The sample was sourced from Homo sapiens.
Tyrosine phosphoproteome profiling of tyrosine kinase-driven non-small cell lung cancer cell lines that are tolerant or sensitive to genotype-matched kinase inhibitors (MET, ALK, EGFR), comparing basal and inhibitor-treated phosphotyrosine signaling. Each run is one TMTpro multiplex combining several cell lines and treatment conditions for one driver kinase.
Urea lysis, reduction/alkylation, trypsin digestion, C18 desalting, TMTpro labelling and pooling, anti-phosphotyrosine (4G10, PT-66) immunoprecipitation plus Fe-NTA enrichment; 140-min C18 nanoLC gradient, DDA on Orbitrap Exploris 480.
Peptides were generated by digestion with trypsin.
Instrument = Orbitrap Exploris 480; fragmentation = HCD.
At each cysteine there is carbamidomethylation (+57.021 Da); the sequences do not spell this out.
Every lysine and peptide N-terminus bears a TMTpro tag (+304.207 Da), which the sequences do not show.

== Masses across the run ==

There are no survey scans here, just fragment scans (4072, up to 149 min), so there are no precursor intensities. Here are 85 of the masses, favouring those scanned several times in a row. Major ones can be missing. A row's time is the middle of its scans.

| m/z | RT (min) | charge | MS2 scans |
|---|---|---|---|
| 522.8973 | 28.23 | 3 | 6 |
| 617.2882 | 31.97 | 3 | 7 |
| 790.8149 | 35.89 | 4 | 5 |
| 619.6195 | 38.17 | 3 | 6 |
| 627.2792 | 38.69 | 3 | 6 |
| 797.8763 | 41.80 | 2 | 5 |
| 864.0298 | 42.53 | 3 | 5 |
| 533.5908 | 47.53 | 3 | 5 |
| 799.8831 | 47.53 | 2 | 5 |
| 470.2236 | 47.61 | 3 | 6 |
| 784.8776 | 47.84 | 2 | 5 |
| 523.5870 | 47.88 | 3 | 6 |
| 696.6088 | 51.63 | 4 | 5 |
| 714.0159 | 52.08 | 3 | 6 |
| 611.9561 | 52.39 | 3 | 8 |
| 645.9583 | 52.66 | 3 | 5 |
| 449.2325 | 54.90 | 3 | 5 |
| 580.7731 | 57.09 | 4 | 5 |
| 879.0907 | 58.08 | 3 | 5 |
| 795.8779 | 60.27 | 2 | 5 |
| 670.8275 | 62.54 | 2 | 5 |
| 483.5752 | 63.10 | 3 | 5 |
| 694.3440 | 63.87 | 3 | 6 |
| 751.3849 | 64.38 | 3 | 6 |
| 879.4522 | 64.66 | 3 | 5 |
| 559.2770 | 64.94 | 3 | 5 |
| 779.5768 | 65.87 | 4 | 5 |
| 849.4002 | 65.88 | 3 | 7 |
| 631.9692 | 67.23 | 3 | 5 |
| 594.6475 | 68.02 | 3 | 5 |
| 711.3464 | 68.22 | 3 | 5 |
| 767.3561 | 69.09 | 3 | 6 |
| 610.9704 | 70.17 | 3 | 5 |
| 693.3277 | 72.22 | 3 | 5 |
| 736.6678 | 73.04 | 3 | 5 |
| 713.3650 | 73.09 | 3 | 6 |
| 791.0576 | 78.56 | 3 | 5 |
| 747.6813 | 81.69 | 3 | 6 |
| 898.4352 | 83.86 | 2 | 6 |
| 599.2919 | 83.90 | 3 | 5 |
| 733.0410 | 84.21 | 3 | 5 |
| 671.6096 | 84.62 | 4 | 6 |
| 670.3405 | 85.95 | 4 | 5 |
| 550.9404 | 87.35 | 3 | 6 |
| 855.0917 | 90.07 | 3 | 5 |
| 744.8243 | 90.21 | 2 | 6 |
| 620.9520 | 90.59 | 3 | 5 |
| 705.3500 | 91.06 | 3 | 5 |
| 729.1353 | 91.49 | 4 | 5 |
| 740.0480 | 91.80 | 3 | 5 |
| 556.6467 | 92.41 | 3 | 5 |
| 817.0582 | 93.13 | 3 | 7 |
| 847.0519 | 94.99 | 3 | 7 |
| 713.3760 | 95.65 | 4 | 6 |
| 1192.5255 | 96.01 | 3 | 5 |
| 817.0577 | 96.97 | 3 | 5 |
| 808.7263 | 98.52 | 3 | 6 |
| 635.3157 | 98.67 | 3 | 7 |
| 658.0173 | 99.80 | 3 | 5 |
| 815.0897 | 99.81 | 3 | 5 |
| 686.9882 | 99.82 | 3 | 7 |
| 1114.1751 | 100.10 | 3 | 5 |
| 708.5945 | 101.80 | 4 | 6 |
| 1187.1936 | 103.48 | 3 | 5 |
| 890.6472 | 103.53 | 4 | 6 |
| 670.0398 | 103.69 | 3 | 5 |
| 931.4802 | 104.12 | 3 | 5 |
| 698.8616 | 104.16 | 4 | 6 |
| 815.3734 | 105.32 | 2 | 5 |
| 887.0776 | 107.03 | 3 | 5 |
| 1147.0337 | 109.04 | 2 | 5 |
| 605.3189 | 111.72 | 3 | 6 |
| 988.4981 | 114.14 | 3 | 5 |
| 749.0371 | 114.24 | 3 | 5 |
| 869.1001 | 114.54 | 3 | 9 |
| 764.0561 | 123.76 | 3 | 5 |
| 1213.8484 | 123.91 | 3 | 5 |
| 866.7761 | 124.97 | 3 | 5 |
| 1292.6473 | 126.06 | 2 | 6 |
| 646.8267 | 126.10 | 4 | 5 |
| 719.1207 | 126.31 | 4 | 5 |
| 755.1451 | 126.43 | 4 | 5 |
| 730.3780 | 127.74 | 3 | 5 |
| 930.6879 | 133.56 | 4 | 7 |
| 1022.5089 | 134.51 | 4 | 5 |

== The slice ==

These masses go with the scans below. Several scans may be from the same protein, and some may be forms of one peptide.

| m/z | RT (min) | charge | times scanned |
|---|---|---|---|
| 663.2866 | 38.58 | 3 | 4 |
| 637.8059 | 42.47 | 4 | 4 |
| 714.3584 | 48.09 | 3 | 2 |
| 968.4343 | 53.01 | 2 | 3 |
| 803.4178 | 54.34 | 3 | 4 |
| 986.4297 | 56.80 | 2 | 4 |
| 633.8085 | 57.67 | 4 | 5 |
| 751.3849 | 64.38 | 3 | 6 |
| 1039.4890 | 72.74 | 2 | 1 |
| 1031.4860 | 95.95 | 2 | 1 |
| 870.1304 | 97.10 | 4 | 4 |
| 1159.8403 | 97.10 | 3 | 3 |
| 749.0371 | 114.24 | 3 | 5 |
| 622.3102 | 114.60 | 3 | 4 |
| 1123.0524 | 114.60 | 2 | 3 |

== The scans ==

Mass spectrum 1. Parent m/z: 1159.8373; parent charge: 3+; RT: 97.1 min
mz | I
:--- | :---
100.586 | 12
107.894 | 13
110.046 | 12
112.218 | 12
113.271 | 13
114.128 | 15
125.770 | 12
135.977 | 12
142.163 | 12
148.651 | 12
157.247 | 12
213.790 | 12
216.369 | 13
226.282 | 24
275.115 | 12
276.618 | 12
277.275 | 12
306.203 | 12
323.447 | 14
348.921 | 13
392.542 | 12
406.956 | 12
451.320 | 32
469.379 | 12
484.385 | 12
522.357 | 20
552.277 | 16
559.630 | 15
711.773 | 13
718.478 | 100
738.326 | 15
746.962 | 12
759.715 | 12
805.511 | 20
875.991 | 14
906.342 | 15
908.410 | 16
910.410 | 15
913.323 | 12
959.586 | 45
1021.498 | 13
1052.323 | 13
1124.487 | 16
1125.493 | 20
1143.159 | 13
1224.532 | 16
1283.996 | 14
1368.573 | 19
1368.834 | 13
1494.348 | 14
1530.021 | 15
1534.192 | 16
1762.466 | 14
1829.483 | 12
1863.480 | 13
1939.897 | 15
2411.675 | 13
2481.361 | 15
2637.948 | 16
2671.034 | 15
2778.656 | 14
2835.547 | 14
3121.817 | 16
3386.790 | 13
Assignments: 451.320 is y1 +K | 522.357 is y2 +A | 718.478 is y4 +PV | 805.511 is y5 +S | 959.586 is y7 +PG | 552.277 is b2 +CS | 908.410 is b6 | 1124.487 is b8 +SE | 1125.493 is b8 M+1
Assignment: CSPSGDSEGGEY(ph)CSILDCCPGSPVAK
P(correct): 0.80
Alternative assignments: CSPSGDSEGGEYCS(ph)ILDCCPGSPVAK [0.05]
Localization is not certain.

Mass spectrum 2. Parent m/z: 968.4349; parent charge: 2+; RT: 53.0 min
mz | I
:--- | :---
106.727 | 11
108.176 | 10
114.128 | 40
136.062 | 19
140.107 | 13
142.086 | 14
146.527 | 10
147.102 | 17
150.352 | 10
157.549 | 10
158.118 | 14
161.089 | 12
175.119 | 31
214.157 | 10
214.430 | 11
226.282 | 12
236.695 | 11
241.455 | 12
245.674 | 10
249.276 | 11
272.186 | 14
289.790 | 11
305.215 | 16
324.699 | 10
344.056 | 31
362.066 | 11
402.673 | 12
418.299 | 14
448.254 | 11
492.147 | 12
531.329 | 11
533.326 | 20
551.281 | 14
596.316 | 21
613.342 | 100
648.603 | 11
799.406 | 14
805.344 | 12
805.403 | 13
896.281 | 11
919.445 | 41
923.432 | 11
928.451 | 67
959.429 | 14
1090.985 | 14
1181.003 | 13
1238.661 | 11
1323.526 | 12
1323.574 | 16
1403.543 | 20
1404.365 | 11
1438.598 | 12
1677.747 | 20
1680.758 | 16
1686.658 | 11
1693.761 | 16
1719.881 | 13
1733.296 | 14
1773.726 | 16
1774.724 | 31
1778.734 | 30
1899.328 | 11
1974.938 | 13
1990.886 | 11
Assignments: 175.119 is y1 +R | 613.342 is y6 | 799.406 is y8 +GE | 1403.543 is y13 | 418.299 is b1 +L | 533.326 is b2 +D | 1323.526 is b9 | 596.316 is y6-NH3 | 919.445 is precursor-H3PO4^2+ | 959.429 is precursor-H2O^2+ | 305.215 is tag ion
Assignment: LDY(ph)CGGSGEPGGVQR
P(correct): 0.90
Alternative assignments: nothing close

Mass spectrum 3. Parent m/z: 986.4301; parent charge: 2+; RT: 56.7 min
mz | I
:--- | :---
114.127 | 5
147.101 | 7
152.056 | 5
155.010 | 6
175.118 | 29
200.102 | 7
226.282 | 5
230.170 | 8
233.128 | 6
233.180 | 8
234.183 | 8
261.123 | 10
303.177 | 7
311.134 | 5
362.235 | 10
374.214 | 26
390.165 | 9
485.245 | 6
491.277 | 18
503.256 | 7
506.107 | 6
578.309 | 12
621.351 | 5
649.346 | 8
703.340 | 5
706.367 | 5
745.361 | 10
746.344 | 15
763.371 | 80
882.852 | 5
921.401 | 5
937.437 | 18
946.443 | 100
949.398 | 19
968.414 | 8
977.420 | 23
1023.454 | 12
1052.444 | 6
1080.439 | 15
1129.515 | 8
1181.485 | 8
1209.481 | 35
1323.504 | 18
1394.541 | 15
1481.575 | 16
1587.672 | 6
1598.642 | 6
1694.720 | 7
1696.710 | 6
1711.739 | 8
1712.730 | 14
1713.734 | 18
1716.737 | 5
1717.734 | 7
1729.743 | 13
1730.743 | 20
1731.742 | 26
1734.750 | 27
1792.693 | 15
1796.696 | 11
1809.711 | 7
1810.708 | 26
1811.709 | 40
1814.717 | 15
Assignments: 175.118 is y1 +R | 303.177 is y2 +Q | 374.214 is y3 +A | 503.256 is y4 +E | 763.371 is y6 +PY | 1023.454 is y8 +ME | 1323.504 is y10 +GY(ph) | 1394.541 is y11 +A | 1481.575 is y12 +S | 362.235 is b1 +G | 491.277 is b2 +E | 578.309 is b3 +S | 649.346 is b4 +A | 706.367 is b5 +G | 949.398 is b6 +Y(ph) | 1080.439 is b7 +M | 1209.481 is b8 +E | 1598.642 is b11 +PYE | 485.245 is y4-H2O | 745.361 is y6-H2O | 746.344 is y6-NH3 | 621.351 is a4 | 921.401 is a6 | 1052.444 is a7 | 1181.485 is a8 | 937.437 is precursor-H3PO4^2+ | 977.420 is precursor-H2O^2+ | 200.102 is int(AQ) | 233.128 is int(PY-CO) | 261.123 is int(PY) | 390.165 is int(EPY)
Assignment: GESAGY(ph)MEPYEAQR
P(correct): 0.99
Alternative assignments: nothing close

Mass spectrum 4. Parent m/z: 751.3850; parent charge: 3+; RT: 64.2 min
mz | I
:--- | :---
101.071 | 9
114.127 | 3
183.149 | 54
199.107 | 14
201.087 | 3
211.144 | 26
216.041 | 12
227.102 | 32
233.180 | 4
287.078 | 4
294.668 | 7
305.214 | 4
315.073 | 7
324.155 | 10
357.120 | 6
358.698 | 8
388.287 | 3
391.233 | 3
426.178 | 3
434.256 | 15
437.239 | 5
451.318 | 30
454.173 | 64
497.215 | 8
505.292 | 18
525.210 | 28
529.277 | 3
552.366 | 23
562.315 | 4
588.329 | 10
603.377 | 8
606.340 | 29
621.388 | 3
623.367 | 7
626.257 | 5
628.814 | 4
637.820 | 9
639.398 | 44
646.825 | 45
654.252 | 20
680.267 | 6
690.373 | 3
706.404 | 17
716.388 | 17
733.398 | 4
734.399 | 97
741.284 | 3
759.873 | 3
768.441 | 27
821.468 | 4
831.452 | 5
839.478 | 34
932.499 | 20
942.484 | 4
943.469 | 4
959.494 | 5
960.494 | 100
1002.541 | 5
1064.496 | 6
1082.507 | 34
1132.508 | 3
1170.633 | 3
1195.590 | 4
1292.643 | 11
Assignments: 451.318 is y1 +K | 552.366 is y2 +T | 639.398 is y3 +S | 768.441 is y4 +E | 839.478 is y5 +A | 1082.507 is y6 +Y(ph) | 1195.590 is y7 +I | 1292.643 is y8 +P | 646.825 is y8^2+ | 759.873 is y10^2+ +PE | 434.256 is b1 +E | 505.292 is b2 +A | 606.340 is b3 +T | 734.399 is b4 +Q | 831.452 is b5 +P | 960.494 is b6 +E | 1170.633 is b8 +PI | 621.388 is y3-H2O | 821.468 is y5-H2O | 1064.496 is y6-H2O | 637.820 is y8-H2O^2+ | 588.329 is b3-H2O | 716.388 is b4-H2O | 942.484 is b6-H2O | 943.469 is b6-NH3 | 706.404 is a4 | 932.499 is a6 | 183.149 is int(PI-CO) | 199.107 is int(PE-CO) | 201.087 is int(AE) | 211.144 is int(PI) | 227.102 is int(PE) | 287.078 is int(Y(ph)A-CO) | 315.073 is int(Y(ph)A) | 324.155 is int(PEP) | 357.120 is int(IY(ph)) | 437.239 is int(PEPI) | 454.173 is int(PIY(ph)) | 525.210 is int(PIY(ph)A) | 654.252 is int(PIY(ph)AE) | 680.267 is int(PEPIY(ph)) | 741.284 is int(PIY(ph)AES) | 101.071 is Imm-Q | 216.041 is Imm-Y(ph) | 305.214 is tag ion
Assignment: EATQPEPIY(ph)AESTK
P(correct): 0.99
Alternative assignments: nothing close

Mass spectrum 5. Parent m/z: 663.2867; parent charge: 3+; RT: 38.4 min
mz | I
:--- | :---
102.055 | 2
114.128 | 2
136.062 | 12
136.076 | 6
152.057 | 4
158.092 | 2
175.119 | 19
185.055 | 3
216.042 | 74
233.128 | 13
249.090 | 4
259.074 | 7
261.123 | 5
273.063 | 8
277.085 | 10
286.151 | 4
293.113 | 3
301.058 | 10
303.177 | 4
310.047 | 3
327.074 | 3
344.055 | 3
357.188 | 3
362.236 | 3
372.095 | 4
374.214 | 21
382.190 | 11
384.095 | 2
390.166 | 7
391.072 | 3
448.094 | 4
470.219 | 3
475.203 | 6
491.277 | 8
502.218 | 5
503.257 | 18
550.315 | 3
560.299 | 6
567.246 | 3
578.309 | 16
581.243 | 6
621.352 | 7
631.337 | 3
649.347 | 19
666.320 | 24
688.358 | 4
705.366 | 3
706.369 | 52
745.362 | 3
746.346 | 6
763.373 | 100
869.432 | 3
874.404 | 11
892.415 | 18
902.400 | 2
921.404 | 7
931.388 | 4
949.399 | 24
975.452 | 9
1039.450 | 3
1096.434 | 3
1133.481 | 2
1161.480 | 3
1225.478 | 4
Compared with scan 3, this peptide measures about 15.99 Da heavier. Shared peaks include scan 3's b4, b5, b6, y1, y2, y3, y4 and y6. Shifted by that mass: scan 3's b7 to 1096.434, b8 to 1225.478, y8 to 1039.450.
Assignments: 175.119 is y1 +R | 303.177 is y2 +Q | 374.214 is y3 +A | 503.257 is y4 +E | 666.320 is y5 +Y | 763.373 is y6 +P | 382.190 is y6^2+ | 892.415 is y7 +E | 1039.450 is y8 +M(ox) | 362.236 is b1 +G | 491.277 is b2 +E | 578.309 is b3 +S | 649.347 is b4 +A | 706.369 is b5 +G | 949.399 is b6 +Y(ph) | 1096.434 is b7 +M(ox) | 1225.478 is b8 +E | 158.092 is y1-NH3 | 286.151 is y2-NH3 | 357.188 is y3-NH3 | 745.362 is y6-H2O | 746.346 is y6-NH3 | 874.404 is y7-H2O | 975.452 is y8-CH4SO | 560.299 is b3-H2O | 631.337 is b4-H2O | 688.358 is b5-H2O | 931.388 is b6-H2O | 1161.480 is b8-CH4SO | 550.315 is a3 | 621.352 is a4 | 921.404 is a6 | 233.128 is int(PY-CO) | 249.090 is int(M(ox)E-CO) | 259.074 is int(M(ox)E-H2O) | 261.123 is int(PY) | 273.063 is int(GY(ph)-CO) | 277.085 is int(M(ox)E) | 293.113 is int(YE) | 301.058 is int(GY(ph)) | 372.095 is int(AGY(ph)) | 390.166 is int(EPY) | 391.072 is int(Y(ph)M(ox)) | 448.094 is int(GY(ph)M(ox)) | 102.055 is Imm-E | 136.076 is Imm-Y | 216.042 is Imm-Y(ph)
Assignment: GESAGY(ph)M(ox)EPYEAQR
P(correct): 0.99
Alternative assignments: nothing close

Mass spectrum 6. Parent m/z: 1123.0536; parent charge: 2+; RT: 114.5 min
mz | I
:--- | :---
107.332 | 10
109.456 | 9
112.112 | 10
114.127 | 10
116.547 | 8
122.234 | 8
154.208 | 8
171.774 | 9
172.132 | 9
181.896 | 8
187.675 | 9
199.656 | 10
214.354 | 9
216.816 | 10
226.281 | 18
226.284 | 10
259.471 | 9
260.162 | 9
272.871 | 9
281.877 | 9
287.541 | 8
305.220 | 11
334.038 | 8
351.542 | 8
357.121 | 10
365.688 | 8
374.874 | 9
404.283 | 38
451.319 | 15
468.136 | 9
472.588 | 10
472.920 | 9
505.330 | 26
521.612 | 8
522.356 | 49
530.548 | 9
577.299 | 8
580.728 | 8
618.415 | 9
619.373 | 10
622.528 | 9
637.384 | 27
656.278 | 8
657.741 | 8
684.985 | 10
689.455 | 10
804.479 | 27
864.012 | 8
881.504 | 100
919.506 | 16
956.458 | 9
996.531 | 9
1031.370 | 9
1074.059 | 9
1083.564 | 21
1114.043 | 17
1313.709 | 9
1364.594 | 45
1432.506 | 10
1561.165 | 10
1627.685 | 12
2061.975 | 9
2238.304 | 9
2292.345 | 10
Assignments: 451.319 is y1 +K | 522.356 is y2 +A | 637.384 is y3 +D | 881.504 is y5 +PF | 996.531 is y6 +D | 1083.564 is y7 +S | 1627.685 is y11 | 404.283 is b1 +V | 505.330 is b2 +T | 618.415 is b3 +I | 689.455 is b4 +A | 804.479 is b5 +D | 919.506 is b6 +D | 1364.594 is b9 +Y(ph)SD | 619.373 is y3-H2O | 1074.059 is precursor-H3PO4^2+ | 1114.043 is precursor-H2O^2+
Assignment: VTIADDY(ph)SDPFDAK
P(correct): 0.99
Alternative assignments: nothing close

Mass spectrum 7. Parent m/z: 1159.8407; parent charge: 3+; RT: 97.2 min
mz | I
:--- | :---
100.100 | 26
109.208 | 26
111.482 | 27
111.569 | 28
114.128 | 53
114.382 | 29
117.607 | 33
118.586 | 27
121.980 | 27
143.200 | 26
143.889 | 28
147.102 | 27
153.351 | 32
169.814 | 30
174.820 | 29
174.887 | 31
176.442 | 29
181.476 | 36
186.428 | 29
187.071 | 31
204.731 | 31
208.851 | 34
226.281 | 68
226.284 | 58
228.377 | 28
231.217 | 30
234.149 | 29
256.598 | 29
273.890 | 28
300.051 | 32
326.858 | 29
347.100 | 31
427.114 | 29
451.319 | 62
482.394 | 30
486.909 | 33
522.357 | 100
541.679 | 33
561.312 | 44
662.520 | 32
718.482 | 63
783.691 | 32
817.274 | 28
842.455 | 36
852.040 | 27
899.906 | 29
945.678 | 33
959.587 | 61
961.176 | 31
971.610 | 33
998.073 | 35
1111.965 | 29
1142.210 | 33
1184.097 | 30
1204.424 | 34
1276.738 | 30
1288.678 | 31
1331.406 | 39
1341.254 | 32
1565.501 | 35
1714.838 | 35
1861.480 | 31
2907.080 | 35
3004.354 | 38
Assignments: 451.319 is y1 +K | 522.357 is y2 +A | 718.482 is y4 +PV | 959.587 is y7 +PGS | 1111.965 is y16-NH3^2+
Assignment: CSPSGDSEGGEY(ph)CSILDCCPGSPVAK
P(correct): 0.40
Alternative assignments: CS(ph)PSGDSEGGEYCSILDCCPGSPVAK [0.15]; other [0.45]
Localization is not certain.

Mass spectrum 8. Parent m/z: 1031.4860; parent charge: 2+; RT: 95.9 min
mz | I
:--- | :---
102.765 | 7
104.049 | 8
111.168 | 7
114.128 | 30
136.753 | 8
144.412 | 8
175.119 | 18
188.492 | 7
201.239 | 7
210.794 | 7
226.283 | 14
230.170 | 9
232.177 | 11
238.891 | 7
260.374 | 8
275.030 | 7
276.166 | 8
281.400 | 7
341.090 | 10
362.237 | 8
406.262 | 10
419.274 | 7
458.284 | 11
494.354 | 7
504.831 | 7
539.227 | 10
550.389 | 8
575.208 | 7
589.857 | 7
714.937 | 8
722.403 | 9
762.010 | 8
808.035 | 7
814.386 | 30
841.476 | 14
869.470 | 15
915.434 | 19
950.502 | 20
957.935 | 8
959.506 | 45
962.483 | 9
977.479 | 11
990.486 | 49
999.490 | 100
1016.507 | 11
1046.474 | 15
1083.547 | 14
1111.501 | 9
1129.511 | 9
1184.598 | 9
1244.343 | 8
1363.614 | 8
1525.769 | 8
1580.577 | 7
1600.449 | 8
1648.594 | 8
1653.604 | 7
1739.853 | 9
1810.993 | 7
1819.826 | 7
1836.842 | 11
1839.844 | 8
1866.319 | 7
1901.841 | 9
Assignments: 175.119 is y1 +R | 276.166 is y2 +T | 814.386 is y6 | 915.434 is y7 +T | 1046.474 is y8 +M | 406.262 is b1 +T | 722.403 is b5 | 869.470 is b6 +F | 1016.507 is b7 +M(ox) | 1129.511 is y9-CH4SO | 1363.614 is y11-CH4SO | 1083.547 is b8-CH4SO | 1184.598 is b9-CH4SO | 841.476 is a6 | 999.490 is precursor-CH4SO^2+
Assignment: TAGTSFM(ox)MTPY(ph)VVTR
P(correct): 0.99
Alternative assignments: nothing close

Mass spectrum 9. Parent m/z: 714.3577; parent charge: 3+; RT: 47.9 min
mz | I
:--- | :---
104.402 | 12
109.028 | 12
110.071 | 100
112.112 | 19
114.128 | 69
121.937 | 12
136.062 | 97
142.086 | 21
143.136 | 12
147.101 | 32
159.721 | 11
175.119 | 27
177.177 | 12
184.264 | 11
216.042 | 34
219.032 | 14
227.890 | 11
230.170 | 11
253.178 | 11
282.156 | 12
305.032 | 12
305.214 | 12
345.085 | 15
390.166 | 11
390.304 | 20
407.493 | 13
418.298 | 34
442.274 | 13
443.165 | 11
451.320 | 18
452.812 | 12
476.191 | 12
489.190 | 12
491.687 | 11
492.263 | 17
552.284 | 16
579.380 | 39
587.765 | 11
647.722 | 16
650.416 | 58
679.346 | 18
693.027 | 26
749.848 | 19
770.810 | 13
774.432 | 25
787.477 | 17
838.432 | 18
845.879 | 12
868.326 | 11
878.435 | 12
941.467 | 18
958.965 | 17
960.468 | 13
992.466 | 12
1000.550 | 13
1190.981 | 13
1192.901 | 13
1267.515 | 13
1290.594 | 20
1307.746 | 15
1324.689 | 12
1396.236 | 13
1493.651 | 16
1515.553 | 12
Assignments: 451.320 is y1 +K | 579.380 is y3 +GA | 650.416 is y4 +A | 787.477 is y5 +H | 418.298 is b1 +L | 838.432 is b5 | 845.879 is b13^2+ | 774.432 is b5-CH4SO | 1290.594 is b9-CH4SO | 390.304 is a1 | 693.027 is precursor-CH4SO^3+ | 110.071 is Imm-H | 216.042 is Imm-Y(ph) | 305.214 is tag ion
Assignment: LM(ox)TGDTY(ph)TAHAGAK
P(correct): 0.85
Alternative assignments: other [0.15]

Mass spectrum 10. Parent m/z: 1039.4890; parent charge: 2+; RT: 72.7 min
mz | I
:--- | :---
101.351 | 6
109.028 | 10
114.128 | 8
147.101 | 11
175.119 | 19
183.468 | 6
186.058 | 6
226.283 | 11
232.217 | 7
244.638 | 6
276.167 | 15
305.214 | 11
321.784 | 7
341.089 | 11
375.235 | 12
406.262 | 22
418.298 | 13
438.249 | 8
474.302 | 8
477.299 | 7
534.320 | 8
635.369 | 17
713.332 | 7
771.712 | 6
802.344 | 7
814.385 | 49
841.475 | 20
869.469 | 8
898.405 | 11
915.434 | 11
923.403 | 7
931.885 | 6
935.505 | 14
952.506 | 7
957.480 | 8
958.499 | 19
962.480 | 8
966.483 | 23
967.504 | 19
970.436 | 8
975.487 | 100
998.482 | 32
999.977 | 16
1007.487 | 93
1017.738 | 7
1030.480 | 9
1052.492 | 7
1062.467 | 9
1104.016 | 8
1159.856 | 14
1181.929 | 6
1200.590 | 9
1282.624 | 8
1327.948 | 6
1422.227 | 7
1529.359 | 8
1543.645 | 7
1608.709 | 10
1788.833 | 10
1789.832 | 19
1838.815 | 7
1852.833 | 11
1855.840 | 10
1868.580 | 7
Relative to scan 8, this peptide measures about 16.01 Da heavier. Recurring here: scan 8's b1, b6, y1, y2, y6 and y7. Moved by the same mass: that scan's y8 to 1062.467.
Assignments: 175.119 is y1 +R | 276.167 is y2 +T | 375.235 is y3 +V | 474.302 is y4 +V | 814.385 is y6 +PY(ph) | 915.434 is y7 +T | 1062.467 is y8 +M(ox) | 406.262 is b1 +T | 477.299 is b2 +A | 534.320 is b3 +G | 635.369 is b4 +T | 869.469 is b6 +SF | 898.405 is y7-NH3 | 1608.709 is y14-CH4SO | 952.506 is b7-CH4SO | 1200.590 is b9-CH4SO | 841.475 is a6 | 1007.487 is precursor-CH4SO^2+ | 1030.480 is precursor-H2O^2+ | 305.214 is tag ion
Assignment: TAGTSFM(ox)M(ox)TPY(ph)VVTR
P(correct): 0.99
Alternative assignments: nothing close

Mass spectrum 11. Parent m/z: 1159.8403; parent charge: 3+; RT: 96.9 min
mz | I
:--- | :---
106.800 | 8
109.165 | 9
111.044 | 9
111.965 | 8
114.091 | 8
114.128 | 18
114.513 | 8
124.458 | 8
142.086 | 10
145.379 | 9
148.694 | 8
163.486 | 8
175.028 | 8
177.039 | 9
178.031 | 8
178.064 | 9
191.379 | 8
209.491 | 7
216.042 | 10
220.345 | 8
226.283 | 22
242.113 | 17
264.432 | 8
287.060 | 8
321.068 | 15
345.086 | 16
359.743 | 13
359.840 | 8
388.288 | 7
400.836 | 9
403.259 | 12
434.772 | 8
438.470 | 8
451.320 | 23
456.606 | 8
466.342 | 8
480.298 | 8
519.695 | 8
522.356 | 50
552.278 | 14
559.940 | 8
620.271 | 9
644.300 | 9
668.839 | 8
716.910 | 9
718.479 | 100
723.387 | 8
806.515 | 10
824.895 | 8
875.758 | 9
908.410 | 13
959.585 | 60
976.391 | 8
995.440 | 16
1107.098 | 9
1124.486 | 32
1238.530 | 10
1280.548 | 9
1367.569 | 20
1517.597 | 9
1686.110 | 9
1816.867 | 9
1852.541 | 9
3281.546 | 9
Assignments: 451.320 is y1 +K | 522.356 is y2 +A | 718.479 is y4 +PV | 359.743 is y4^2+ | 403.259 is y5^2+ +S | 959.585 is y7 +PG | 480.298 is y7^2+ | 552.278 is b2 +CS | 908.410 is b6 | 995.440 is b7 +S | 1124.486 is b8 +E | 1238.530 is b10 +GG | 1367.569 is b11 +E | 242.113 is int(PSG) | 321.068 is int(CC) | 216.042 is Imm-Y(ph)
Assignment: CSPSGDSEGGEY(ph)CSILDCCPGSPVAK
P(correct): 0.75
Alternative assignments: CSPSGDSEGGEYCS(ph)ILDCCPGSPVAK [0.10]
Localization is not certain.

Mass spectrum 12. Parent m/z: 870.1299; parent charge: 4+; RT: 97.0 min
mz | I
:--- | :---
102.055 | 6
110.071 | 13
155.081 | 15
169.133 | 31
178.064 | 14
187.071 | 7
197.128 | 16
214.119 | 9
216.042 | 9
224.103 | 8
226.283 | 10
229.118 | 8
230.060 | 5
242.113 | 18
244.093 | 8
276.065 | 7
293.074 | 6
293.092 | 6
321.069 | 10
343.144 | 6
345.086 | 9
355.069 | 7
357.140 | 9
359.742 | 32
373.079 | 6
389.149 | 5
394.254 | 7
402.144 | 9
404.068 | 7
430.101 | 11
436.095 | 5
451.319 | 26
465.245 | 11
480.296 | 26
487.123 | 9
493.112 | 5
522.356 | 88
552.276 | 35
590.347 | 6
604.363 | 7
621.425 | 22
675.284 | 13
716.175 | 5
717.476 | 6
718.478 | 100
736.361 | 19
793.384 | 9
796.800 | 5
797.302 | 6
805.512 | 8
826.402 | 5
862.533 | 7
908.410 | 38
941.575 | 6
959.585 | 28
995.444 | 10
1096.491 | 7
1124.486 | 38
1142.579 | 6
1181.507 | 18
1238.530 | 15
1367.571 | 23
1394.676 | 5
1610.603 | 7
Assignments: 451.319 is y1 +K | 522.356 is y2 +A | 621.425 is y3 +V | 718.478 is y4 +P | 359.742 is y4^2+ | 805.512 is y5 +S | 862.533 is y6 +G | 959.585 is y7 +P | 480.296 is y7^2+ | 1394.676 is y10 +DCC | 465.245 is b1 +C | 552.276 is b2 +S | 736.361 is b4 +PS | 793.384 is b5 +G | 908.410 is b6 +D | 995.444 is b7 +S | 1124.486 is b8 +E | 1181.507 is b9 +G | 1238.530 is b10 +G | 1367.571 is b11 +E | 1610.603 is b12 +Y(ph) | 394.254 is y5-H2O^2+ | 941.575 is y7-H2O | 1096.491 is a8 | 155.081 is int(PG) | 169.133 is int(PV-CO) | 187.071 is int(EG) | 197.128 is int(PV) | 224.103 is int(PSG-H2O) | 229.118 is int(LD) | 242.113 is int(PSG) | 244.093 is int(EGG) | 276.065 is int(DC) | 293.074 is int(CC-CO) | 321.069 is int(CC) | 345.086 is int(EY(ph)-CO) | 355.069 is int(EY(ph)-H2O) | 357.140 is int(PSGD) | 373.079 is int(EY(ph)) | 389.149 is int(LDC) | 402.144 is int(CPGS) | 404.068 is int(Y(ph)C) | 430.101 is int(GEY(ph)) | 436.095 is int(DCC) | 487.123 is int(GGEY(ph)) | 102.055 is Imm-E | 216.042 is Imm-Y(ph)
Assignment: CSPSGDSEGGEY(ph)CSILDCCPGSPVAK
P(correct): 0.80
Alternative assignments: CSPSGDSEGGEYCS(ph)ILDCCPGSPVAK [0.15]
Localization is not certain.

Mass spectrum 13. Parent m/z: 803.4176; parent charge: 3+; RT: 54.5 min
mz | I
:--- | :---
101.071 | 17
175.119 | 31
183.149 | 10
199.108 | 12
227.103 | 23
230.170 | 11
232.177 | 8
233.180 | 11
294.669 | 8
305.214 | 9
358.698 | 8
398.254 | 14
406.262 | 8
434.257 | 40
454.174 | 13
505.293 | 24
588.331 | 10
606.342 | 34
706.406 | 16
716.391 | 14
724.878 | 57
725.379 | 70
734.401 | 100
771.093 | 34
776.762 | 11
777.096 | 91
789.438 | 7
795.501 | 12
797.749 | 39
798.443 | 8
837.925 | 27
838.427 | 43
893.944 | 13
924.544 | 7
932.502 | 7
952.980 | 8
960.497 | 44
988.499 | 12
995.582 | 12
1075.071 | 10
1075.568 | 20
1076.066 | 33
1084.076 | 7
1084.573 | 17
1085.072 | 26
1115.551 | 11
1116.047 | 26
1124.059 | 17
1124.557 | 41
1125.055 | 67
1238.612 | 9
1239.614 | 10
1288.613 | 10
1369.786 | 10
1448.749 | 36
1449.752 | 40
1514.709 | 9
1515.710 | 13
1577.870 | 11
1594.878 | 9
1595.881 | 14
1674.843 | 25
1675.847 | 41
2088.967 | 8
Compared with scan 4, this peptide measures about 156.10 Da heavier. Shared peaks include that scan's b1, b2, b3, b4 and b6. Moved by the same mass: that scan's y3 to 795.501 (y4 here), y4 to 924.544 (y5 here), y5 to 995.582 (y6 here), y6 to 1238.612 (y7 here), y8 to 1448.749 (y9 here).
Assignments: 175.119 is y1 +R | 795.501 is y4 +STK | 398.254 is y4^2+ | 924.544 is y5 +E | 995.582 is y6 +A | 1238.612 is y7 +Y(ph) | 1448.749 is y9 +PI | 724.878 is y9^2+ | 1674.843 is y11 +PE | 837.925 is y11^2+ | 434.257 is b1 +E | 505.293 is b2 +A | 606.342 is b3 +T | 734.401 is b4 +Q | 960.497 is b6 +PE | 588.331 is b3-H2O | 716.391 is b4-H2O | 406.262 is a1 | 706.406 is a4 | 932.502 is a6 | 797.749 is precursor-NH3^3+ | 454.174 is int(PIY(ph)) | 101.071 is Imm-Q | 305.214 is tag ion | 725.379 is y9^2+ M+1 | 838.427 is y11^2+ M+1 | 1239.614 is y7 M+1 | 1449.752 is y9 M+1 | 1675.847 is y11 M+1
Assignment: EATQPEPIY(ph)AESTKR
P(correct): 0.99
Alternative assignments: nothing close

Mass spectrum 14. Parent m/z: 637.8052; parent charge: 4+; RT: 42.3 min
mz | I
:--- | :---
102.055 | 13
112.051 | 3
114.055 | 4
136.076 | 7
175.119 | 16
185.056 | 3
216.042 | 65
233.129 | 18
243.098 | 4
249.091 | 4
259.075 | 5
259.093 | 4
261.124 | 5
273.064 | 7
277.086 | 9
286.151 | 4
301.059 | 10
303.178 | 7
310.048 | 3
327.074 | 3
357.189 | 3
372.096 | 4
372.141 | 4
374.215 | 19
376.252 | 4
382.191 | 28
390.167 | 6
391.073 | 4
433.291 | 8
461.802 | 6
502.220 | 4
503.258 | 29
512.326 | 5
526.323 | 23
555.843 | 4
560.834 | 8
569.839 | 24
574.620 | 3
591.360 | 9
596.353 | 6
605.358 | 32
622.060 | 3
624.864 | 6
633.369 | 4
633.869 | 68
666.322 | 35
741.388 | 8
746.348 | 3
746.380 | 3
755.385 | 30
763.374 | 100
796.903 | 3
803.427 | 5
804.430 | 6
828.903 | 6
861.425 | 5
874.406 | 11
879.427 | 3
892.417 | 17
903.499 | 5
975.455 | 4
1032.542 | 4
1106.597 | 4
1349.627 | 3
Relative to scan 5, this peptide measures about 560.35 Da heavier. Shared peaks include that scan's y1, y2, y3, y4, y5, y6, y6^2+ and y7.
Assignments: 175.119 is y1 +R | 303.178 is y2 +Q | 374.215 is y3 +A | 503.258 is y4 +E | 666.322 is y5 +Y | 763.374 is y6 +P | 382.191 is y6^2+ | 892.417 is y7 +E | 376.252 is b1 +A | 433.291 is b3^2+ +GK | 461.802 is b4^2+ +G | 526.323 is b5^2+ +E | 569.839 is b6^2+ +S | 605.358 is b7^2+ +A | 633.869 is b8^2+ +G | 755.385 is b9^2+ +Y(ph) | 828.903 is b10^2+ +M(ox) | 286.151 is y2-NH3 | 357.189 is y3-NH3 | 746.348 is y6-NH3 | 874.406 is y7-H2O | 975.455 is y8-CH4SO | 560.834 is b6-H2O^2+ | 596.353 is b7-H2O^2+ | 624.864 is b8-H2O^2+ | 746.380 is b9-H2O^2+ | 233.129 is int(PY-CO) | 249.091 is int(M(ox)E-CO) | 259.075 is int(M(ox)E-H2O) | 261.124 is int(PY) | 273.064 is int(GY(ph)-CO) | 277.086 is int(M(ox)E) | 301.059 is int(GY(ph)) | 372.096 is int(AGY(ph)) | 390.167 is int(EPY) | 391.073 is int(Y(ph)M(ox)) | 102.055 is Imm-E | 136.076 is Imm-Y | 216.042 is Imm-Y(ph)
Assignment: AGKGESAGY(ph)M(ox)EPYEAQR
P(correct): 0.90
Alternative assignments: AGKGES(ph)AGYM(ox)EPYEAQR [0.10]
Localization is not certain.

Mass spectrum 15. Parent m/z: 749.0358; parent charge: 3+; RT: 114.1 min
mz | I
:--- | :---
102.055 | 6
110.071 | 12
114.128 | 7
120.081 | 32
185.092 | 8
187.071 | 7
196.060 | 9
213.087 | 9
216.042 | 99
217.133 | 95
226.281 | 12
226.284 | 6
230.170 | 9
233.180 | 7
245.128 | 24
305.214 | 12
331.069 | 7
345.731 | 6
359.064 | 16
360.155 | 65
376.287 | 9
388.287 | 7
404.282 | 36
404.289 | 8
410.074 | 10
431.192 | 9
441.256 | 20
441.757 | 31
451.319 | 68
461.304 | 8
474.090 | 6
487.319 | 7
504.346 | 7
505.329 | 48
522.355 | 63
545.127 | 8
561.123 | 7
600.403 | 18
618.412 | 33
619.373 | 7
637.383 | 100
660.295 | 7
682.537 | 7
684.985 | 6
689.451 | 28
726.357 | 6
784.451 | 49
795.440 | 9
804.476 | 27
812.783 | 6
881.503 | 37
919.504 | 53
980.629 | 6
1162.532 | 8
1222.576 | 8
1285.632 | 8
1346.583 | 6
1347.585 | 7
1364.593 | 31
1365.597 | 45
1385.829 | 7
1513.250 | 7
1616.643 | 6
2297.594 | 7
The same neutral mass as scan 6, in a different charge state and at about the same time. Recurring here: scan 6's b4, b5, b6, b9, y1, y2, y3 and y5.
Assignments: 451.319 is y1 +K | 522.355 is y2 +A | 637.383 is y3 +D | 784.451 is y4 +F | 881.503 is y5 +P | 441.256 is y5^2+ | 404.282 is b1 +V | 505.329 is b2 +T | 618.412 is b3 +I | 689.451 is b4 +A | 804.476 is b5 +D | 919.504 is b6 +D | 1162.532 is b7 +Y(ph) | 1364.593 is b9 +SD | 504.346 is y2-H2O | 619.373 is y3-H2O | 487.319 is b2-H2O | 600.403 is b3-H2O | 1346.583 is b9-H2O | 376.287 is a1 | 185.092 is int(DP-CO) | 187.071 is int(AD) | 213.087 is int(DP) | 217.133 is int(PF-CO) | 245.128 is int(PF) | 331.069 is int(Y(ph)S) | 359.064 is int(DY(ph)) | 360.155 is int(DPF) | 431.192 is int(PFDA) | 474.090 is int(DDY(ph)) | 545.127 is int(ADDY(ph)) | 561.123 is int(DDY(ph)S) | 120.081 is Imm-F | 216.042 is Imm-Y(ph) | 305.214 is tag ion | 1347.585 is b9-H2O M+1 | 1365.597 is b9 M+1
Assignment: VTIADDY(ph)SDPFDAK
P(correct): 0.99
Alternative assignments: nothing close

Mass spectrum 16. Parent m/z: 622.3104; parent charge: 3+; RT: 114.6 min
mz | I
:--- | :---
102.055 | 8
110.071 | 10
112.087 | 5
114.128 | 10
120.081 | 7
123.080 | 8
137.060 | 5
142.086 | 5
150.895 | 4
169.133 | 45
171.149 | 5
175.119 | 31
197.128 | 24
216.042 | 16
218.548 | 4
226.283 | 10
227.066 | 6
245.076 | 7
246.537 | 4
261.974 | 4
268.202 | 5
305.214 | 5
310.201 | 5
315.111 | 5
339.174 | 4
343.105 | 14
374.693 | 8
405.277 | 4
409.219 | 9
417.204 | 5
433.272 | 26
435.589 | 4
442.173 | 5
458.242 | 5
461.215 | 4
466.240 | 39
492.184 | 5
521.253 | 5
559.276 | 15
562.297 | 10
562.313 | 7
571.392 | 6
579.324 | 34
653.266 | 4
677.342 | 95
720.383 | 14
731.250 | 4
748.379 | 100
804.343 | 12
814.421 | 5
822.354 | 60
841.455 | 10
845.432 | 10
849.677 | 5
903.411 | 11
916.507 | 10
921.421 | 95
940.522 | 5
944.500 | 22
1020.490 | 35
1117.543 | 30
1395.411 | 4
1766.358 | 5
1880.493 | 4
Assignments: 175.119 is y1 +R | 409.219 is y3 +SF | 466.240 is y4 +G | 579.324 is y5 +L | 822.354 is y6 +Y(ph) | 921.421 is y7 +V | 461.215 is y7^2+ | 1020.490 is y8 +V | 1117.543 is y9 +P | 559.276 is y9^2+ | 433.272 is b1 +Q | 562.313 is b2 +E | 677.342 is b3 +D | 748.379 is b4 +A | 845.432 is b5 +P | 944.500 is b6 +V | 562.297 is y5-NH3 | 804.343 is y6-H2O | 903.411 is y7-H2O | 405.277 is a1 | 720.383 is a4 | 916.507 is a6 | 169.133 is int(PV-CO) | 197.128 is int(PV) | 227.066 is int(ED-H2O) | 245.076 is int(ED) | 315.111 is int(VY(ph)-CO) | 343.105 is int(VY(ph)) | 442.173 is int(VVY(ph)) | 102.055 is Imm-E | 112.087 is Imm-R-NH3 | 120.081 is Imm-F | 216.042 is Imm-Y(ph) | 305.214 is tag ion
Assignment: QEDAPVVY(ph)LGSFR
P(correct): 0.99
Alternative assignments: nothing close

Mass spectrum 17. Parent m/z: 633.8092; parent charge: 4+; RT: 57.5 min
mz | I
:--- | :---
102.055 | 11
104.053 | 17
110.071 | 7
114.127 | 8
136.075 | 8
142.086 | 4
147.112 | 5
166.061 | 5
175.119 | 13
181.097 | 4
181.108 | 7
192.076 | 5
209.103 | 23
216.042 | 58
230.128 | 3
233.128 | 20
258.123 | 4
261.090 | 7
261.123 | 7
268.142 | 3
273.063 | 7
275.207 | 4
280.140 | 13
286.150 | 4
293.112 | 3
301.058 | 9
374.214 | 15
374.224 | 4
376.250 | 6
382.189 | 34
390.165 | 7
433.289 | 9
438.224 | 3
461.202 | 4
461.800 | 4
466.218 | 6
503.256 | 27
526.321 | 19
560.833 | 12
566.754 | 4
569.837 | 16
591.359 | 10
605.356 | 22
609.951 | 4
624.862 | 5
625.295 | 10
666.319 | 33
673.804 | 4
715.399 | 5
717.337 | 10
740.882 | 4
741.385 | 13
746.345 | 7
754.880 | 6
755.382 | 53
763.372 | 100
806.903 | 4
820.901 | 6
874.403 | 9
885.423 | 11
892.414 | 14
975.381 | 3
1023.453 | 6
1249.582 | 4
Compared with scan 14, the neutral mass is about 15.98 Da lighter. Recurring here: that scan's b9^2+, y1, y3, y4, y5, y6, y6^2+ and y7. Shifted by that mass, divided by the ion's charge: scan 14's b10^2+ to 820.901.
Assignments: 175.119 is y1 +R | 374.214 is y3 +AQ | 503.256 is y4 +E | 666.319 is y5 +Y | 763.372 is y6 +P | 382.189 is y6^2+ | 892.414 is y7 +E | 1023.453 is y8 +M | 376.250 is b1 +A | 433.289 is b3^2+ +GK | 461.800 is b4^2+ +G | 526.321 is b5^2+ +E | 569.837 is b6^2+ +S | 605.356 is b7^2+ +A | 755.382 is b9^2+ +GY(ph) | 820.901 is b10^2+ +M | 885.423 is b11^2+ +E | 286.150 is y2-NH3 | 746.345 is y6-NH3 | 874.403 is y7-H2O | 560.833 is b6-H2O^2+ | 624.862 is b8-H2O^2+ | 233.128 is int(PY-CO) | 261.090 is int(ME) | 261.123 is int(PY) | 273.063 is int(GY(ph)-CO) | 293.112 is int(YE) | 301.058 is int(GY(ph)) | 390.165 is int(EPY) | 461.202 is int(PYEA) | 102.055 is Imm-E | 104.053 is Imm-M | 136.075 is Imm-Y | 216.042 is Imm-Y(ph)
Assignment: AGKGESAGY(ph)MEPYEAQR
P(correct): 0.95
Alternative assignments: nothing close

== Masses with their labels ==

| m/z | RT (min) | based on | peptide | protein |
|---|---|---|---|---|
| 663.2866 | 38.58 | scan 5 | GESAGY(ph)M(ox)EPYEAQR | SHB |
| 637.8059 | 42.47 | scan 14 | AGKGESAGY(ph)M(ox)EPYEAQR (site uncertain) | SHB |
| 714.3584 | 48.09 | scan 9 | LM(ox)TGDTY(ph)TAHAGAK | ABL2 (or a close relative) |
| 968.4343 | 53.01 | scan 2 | LDY(ph)CGGSGEPGGVQR | SHB |
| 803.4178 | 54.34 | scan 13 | EATQPEPIY(ph)AESTKR | PRAG1 |
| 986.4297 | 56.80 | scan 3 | GESAGY(ph)MEPYEAQR | SHB |
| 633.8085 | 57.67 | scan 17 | AGKGESAGY(ph)MEPYEAQR | SHB |
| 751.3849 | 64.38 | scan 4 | EATQPEPIY(ph)AESTK | PRAG1 |
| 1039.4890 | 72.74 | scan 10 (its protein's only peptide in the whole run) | TAGTSFM(ox)M(ox)TPY(ph)VVTR | MAPK8 (or a close relative) (rests on one peptide) |
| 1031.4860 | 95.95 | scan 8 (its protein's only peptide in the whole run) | TAGTSFM(ox)MTPY(ph)VVTR | MAPK8 (or a close relative) (rests on one peptide) |
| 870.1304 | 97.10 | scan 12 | CSPSGDSEGGEY(ph)CSILDCCPGSPVAK (site uncertain) | PRAG1 |
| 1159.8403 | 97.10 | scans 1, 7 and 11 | CSPSGDSEGGEY(ph)CSILDCCPGSPVAK (site uncertain) | PRAG1 |
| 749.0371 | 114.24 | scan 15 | VTIADDY(ph)SDPFDAK | SHB |
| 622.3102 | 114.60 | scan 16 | QEDAPVVY(ph)LGSFR | PRAG1 |
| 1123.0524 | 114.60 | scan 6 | VTIADDY(ph)SDPFDAK | SHB |

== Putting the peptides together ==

- Scans 1, 4, 11, 12, 13 and 16: 4 peptides of Inactive tyrosine-protein kinase PRAG1 (PRAG1, Q86YV5). These scans cover residues 125-137, 242-267 and 405-419 of its 1406 residues. Scan 7 may belong here too.
- Scans 2, 3, 5, 6, 14, 15 and 17: 4 peptides of SH2 domain-containing adapter protein B (SHB, Q15464). These scans cover residues 112-126, 240-253 and 260-276 of its 509 residues.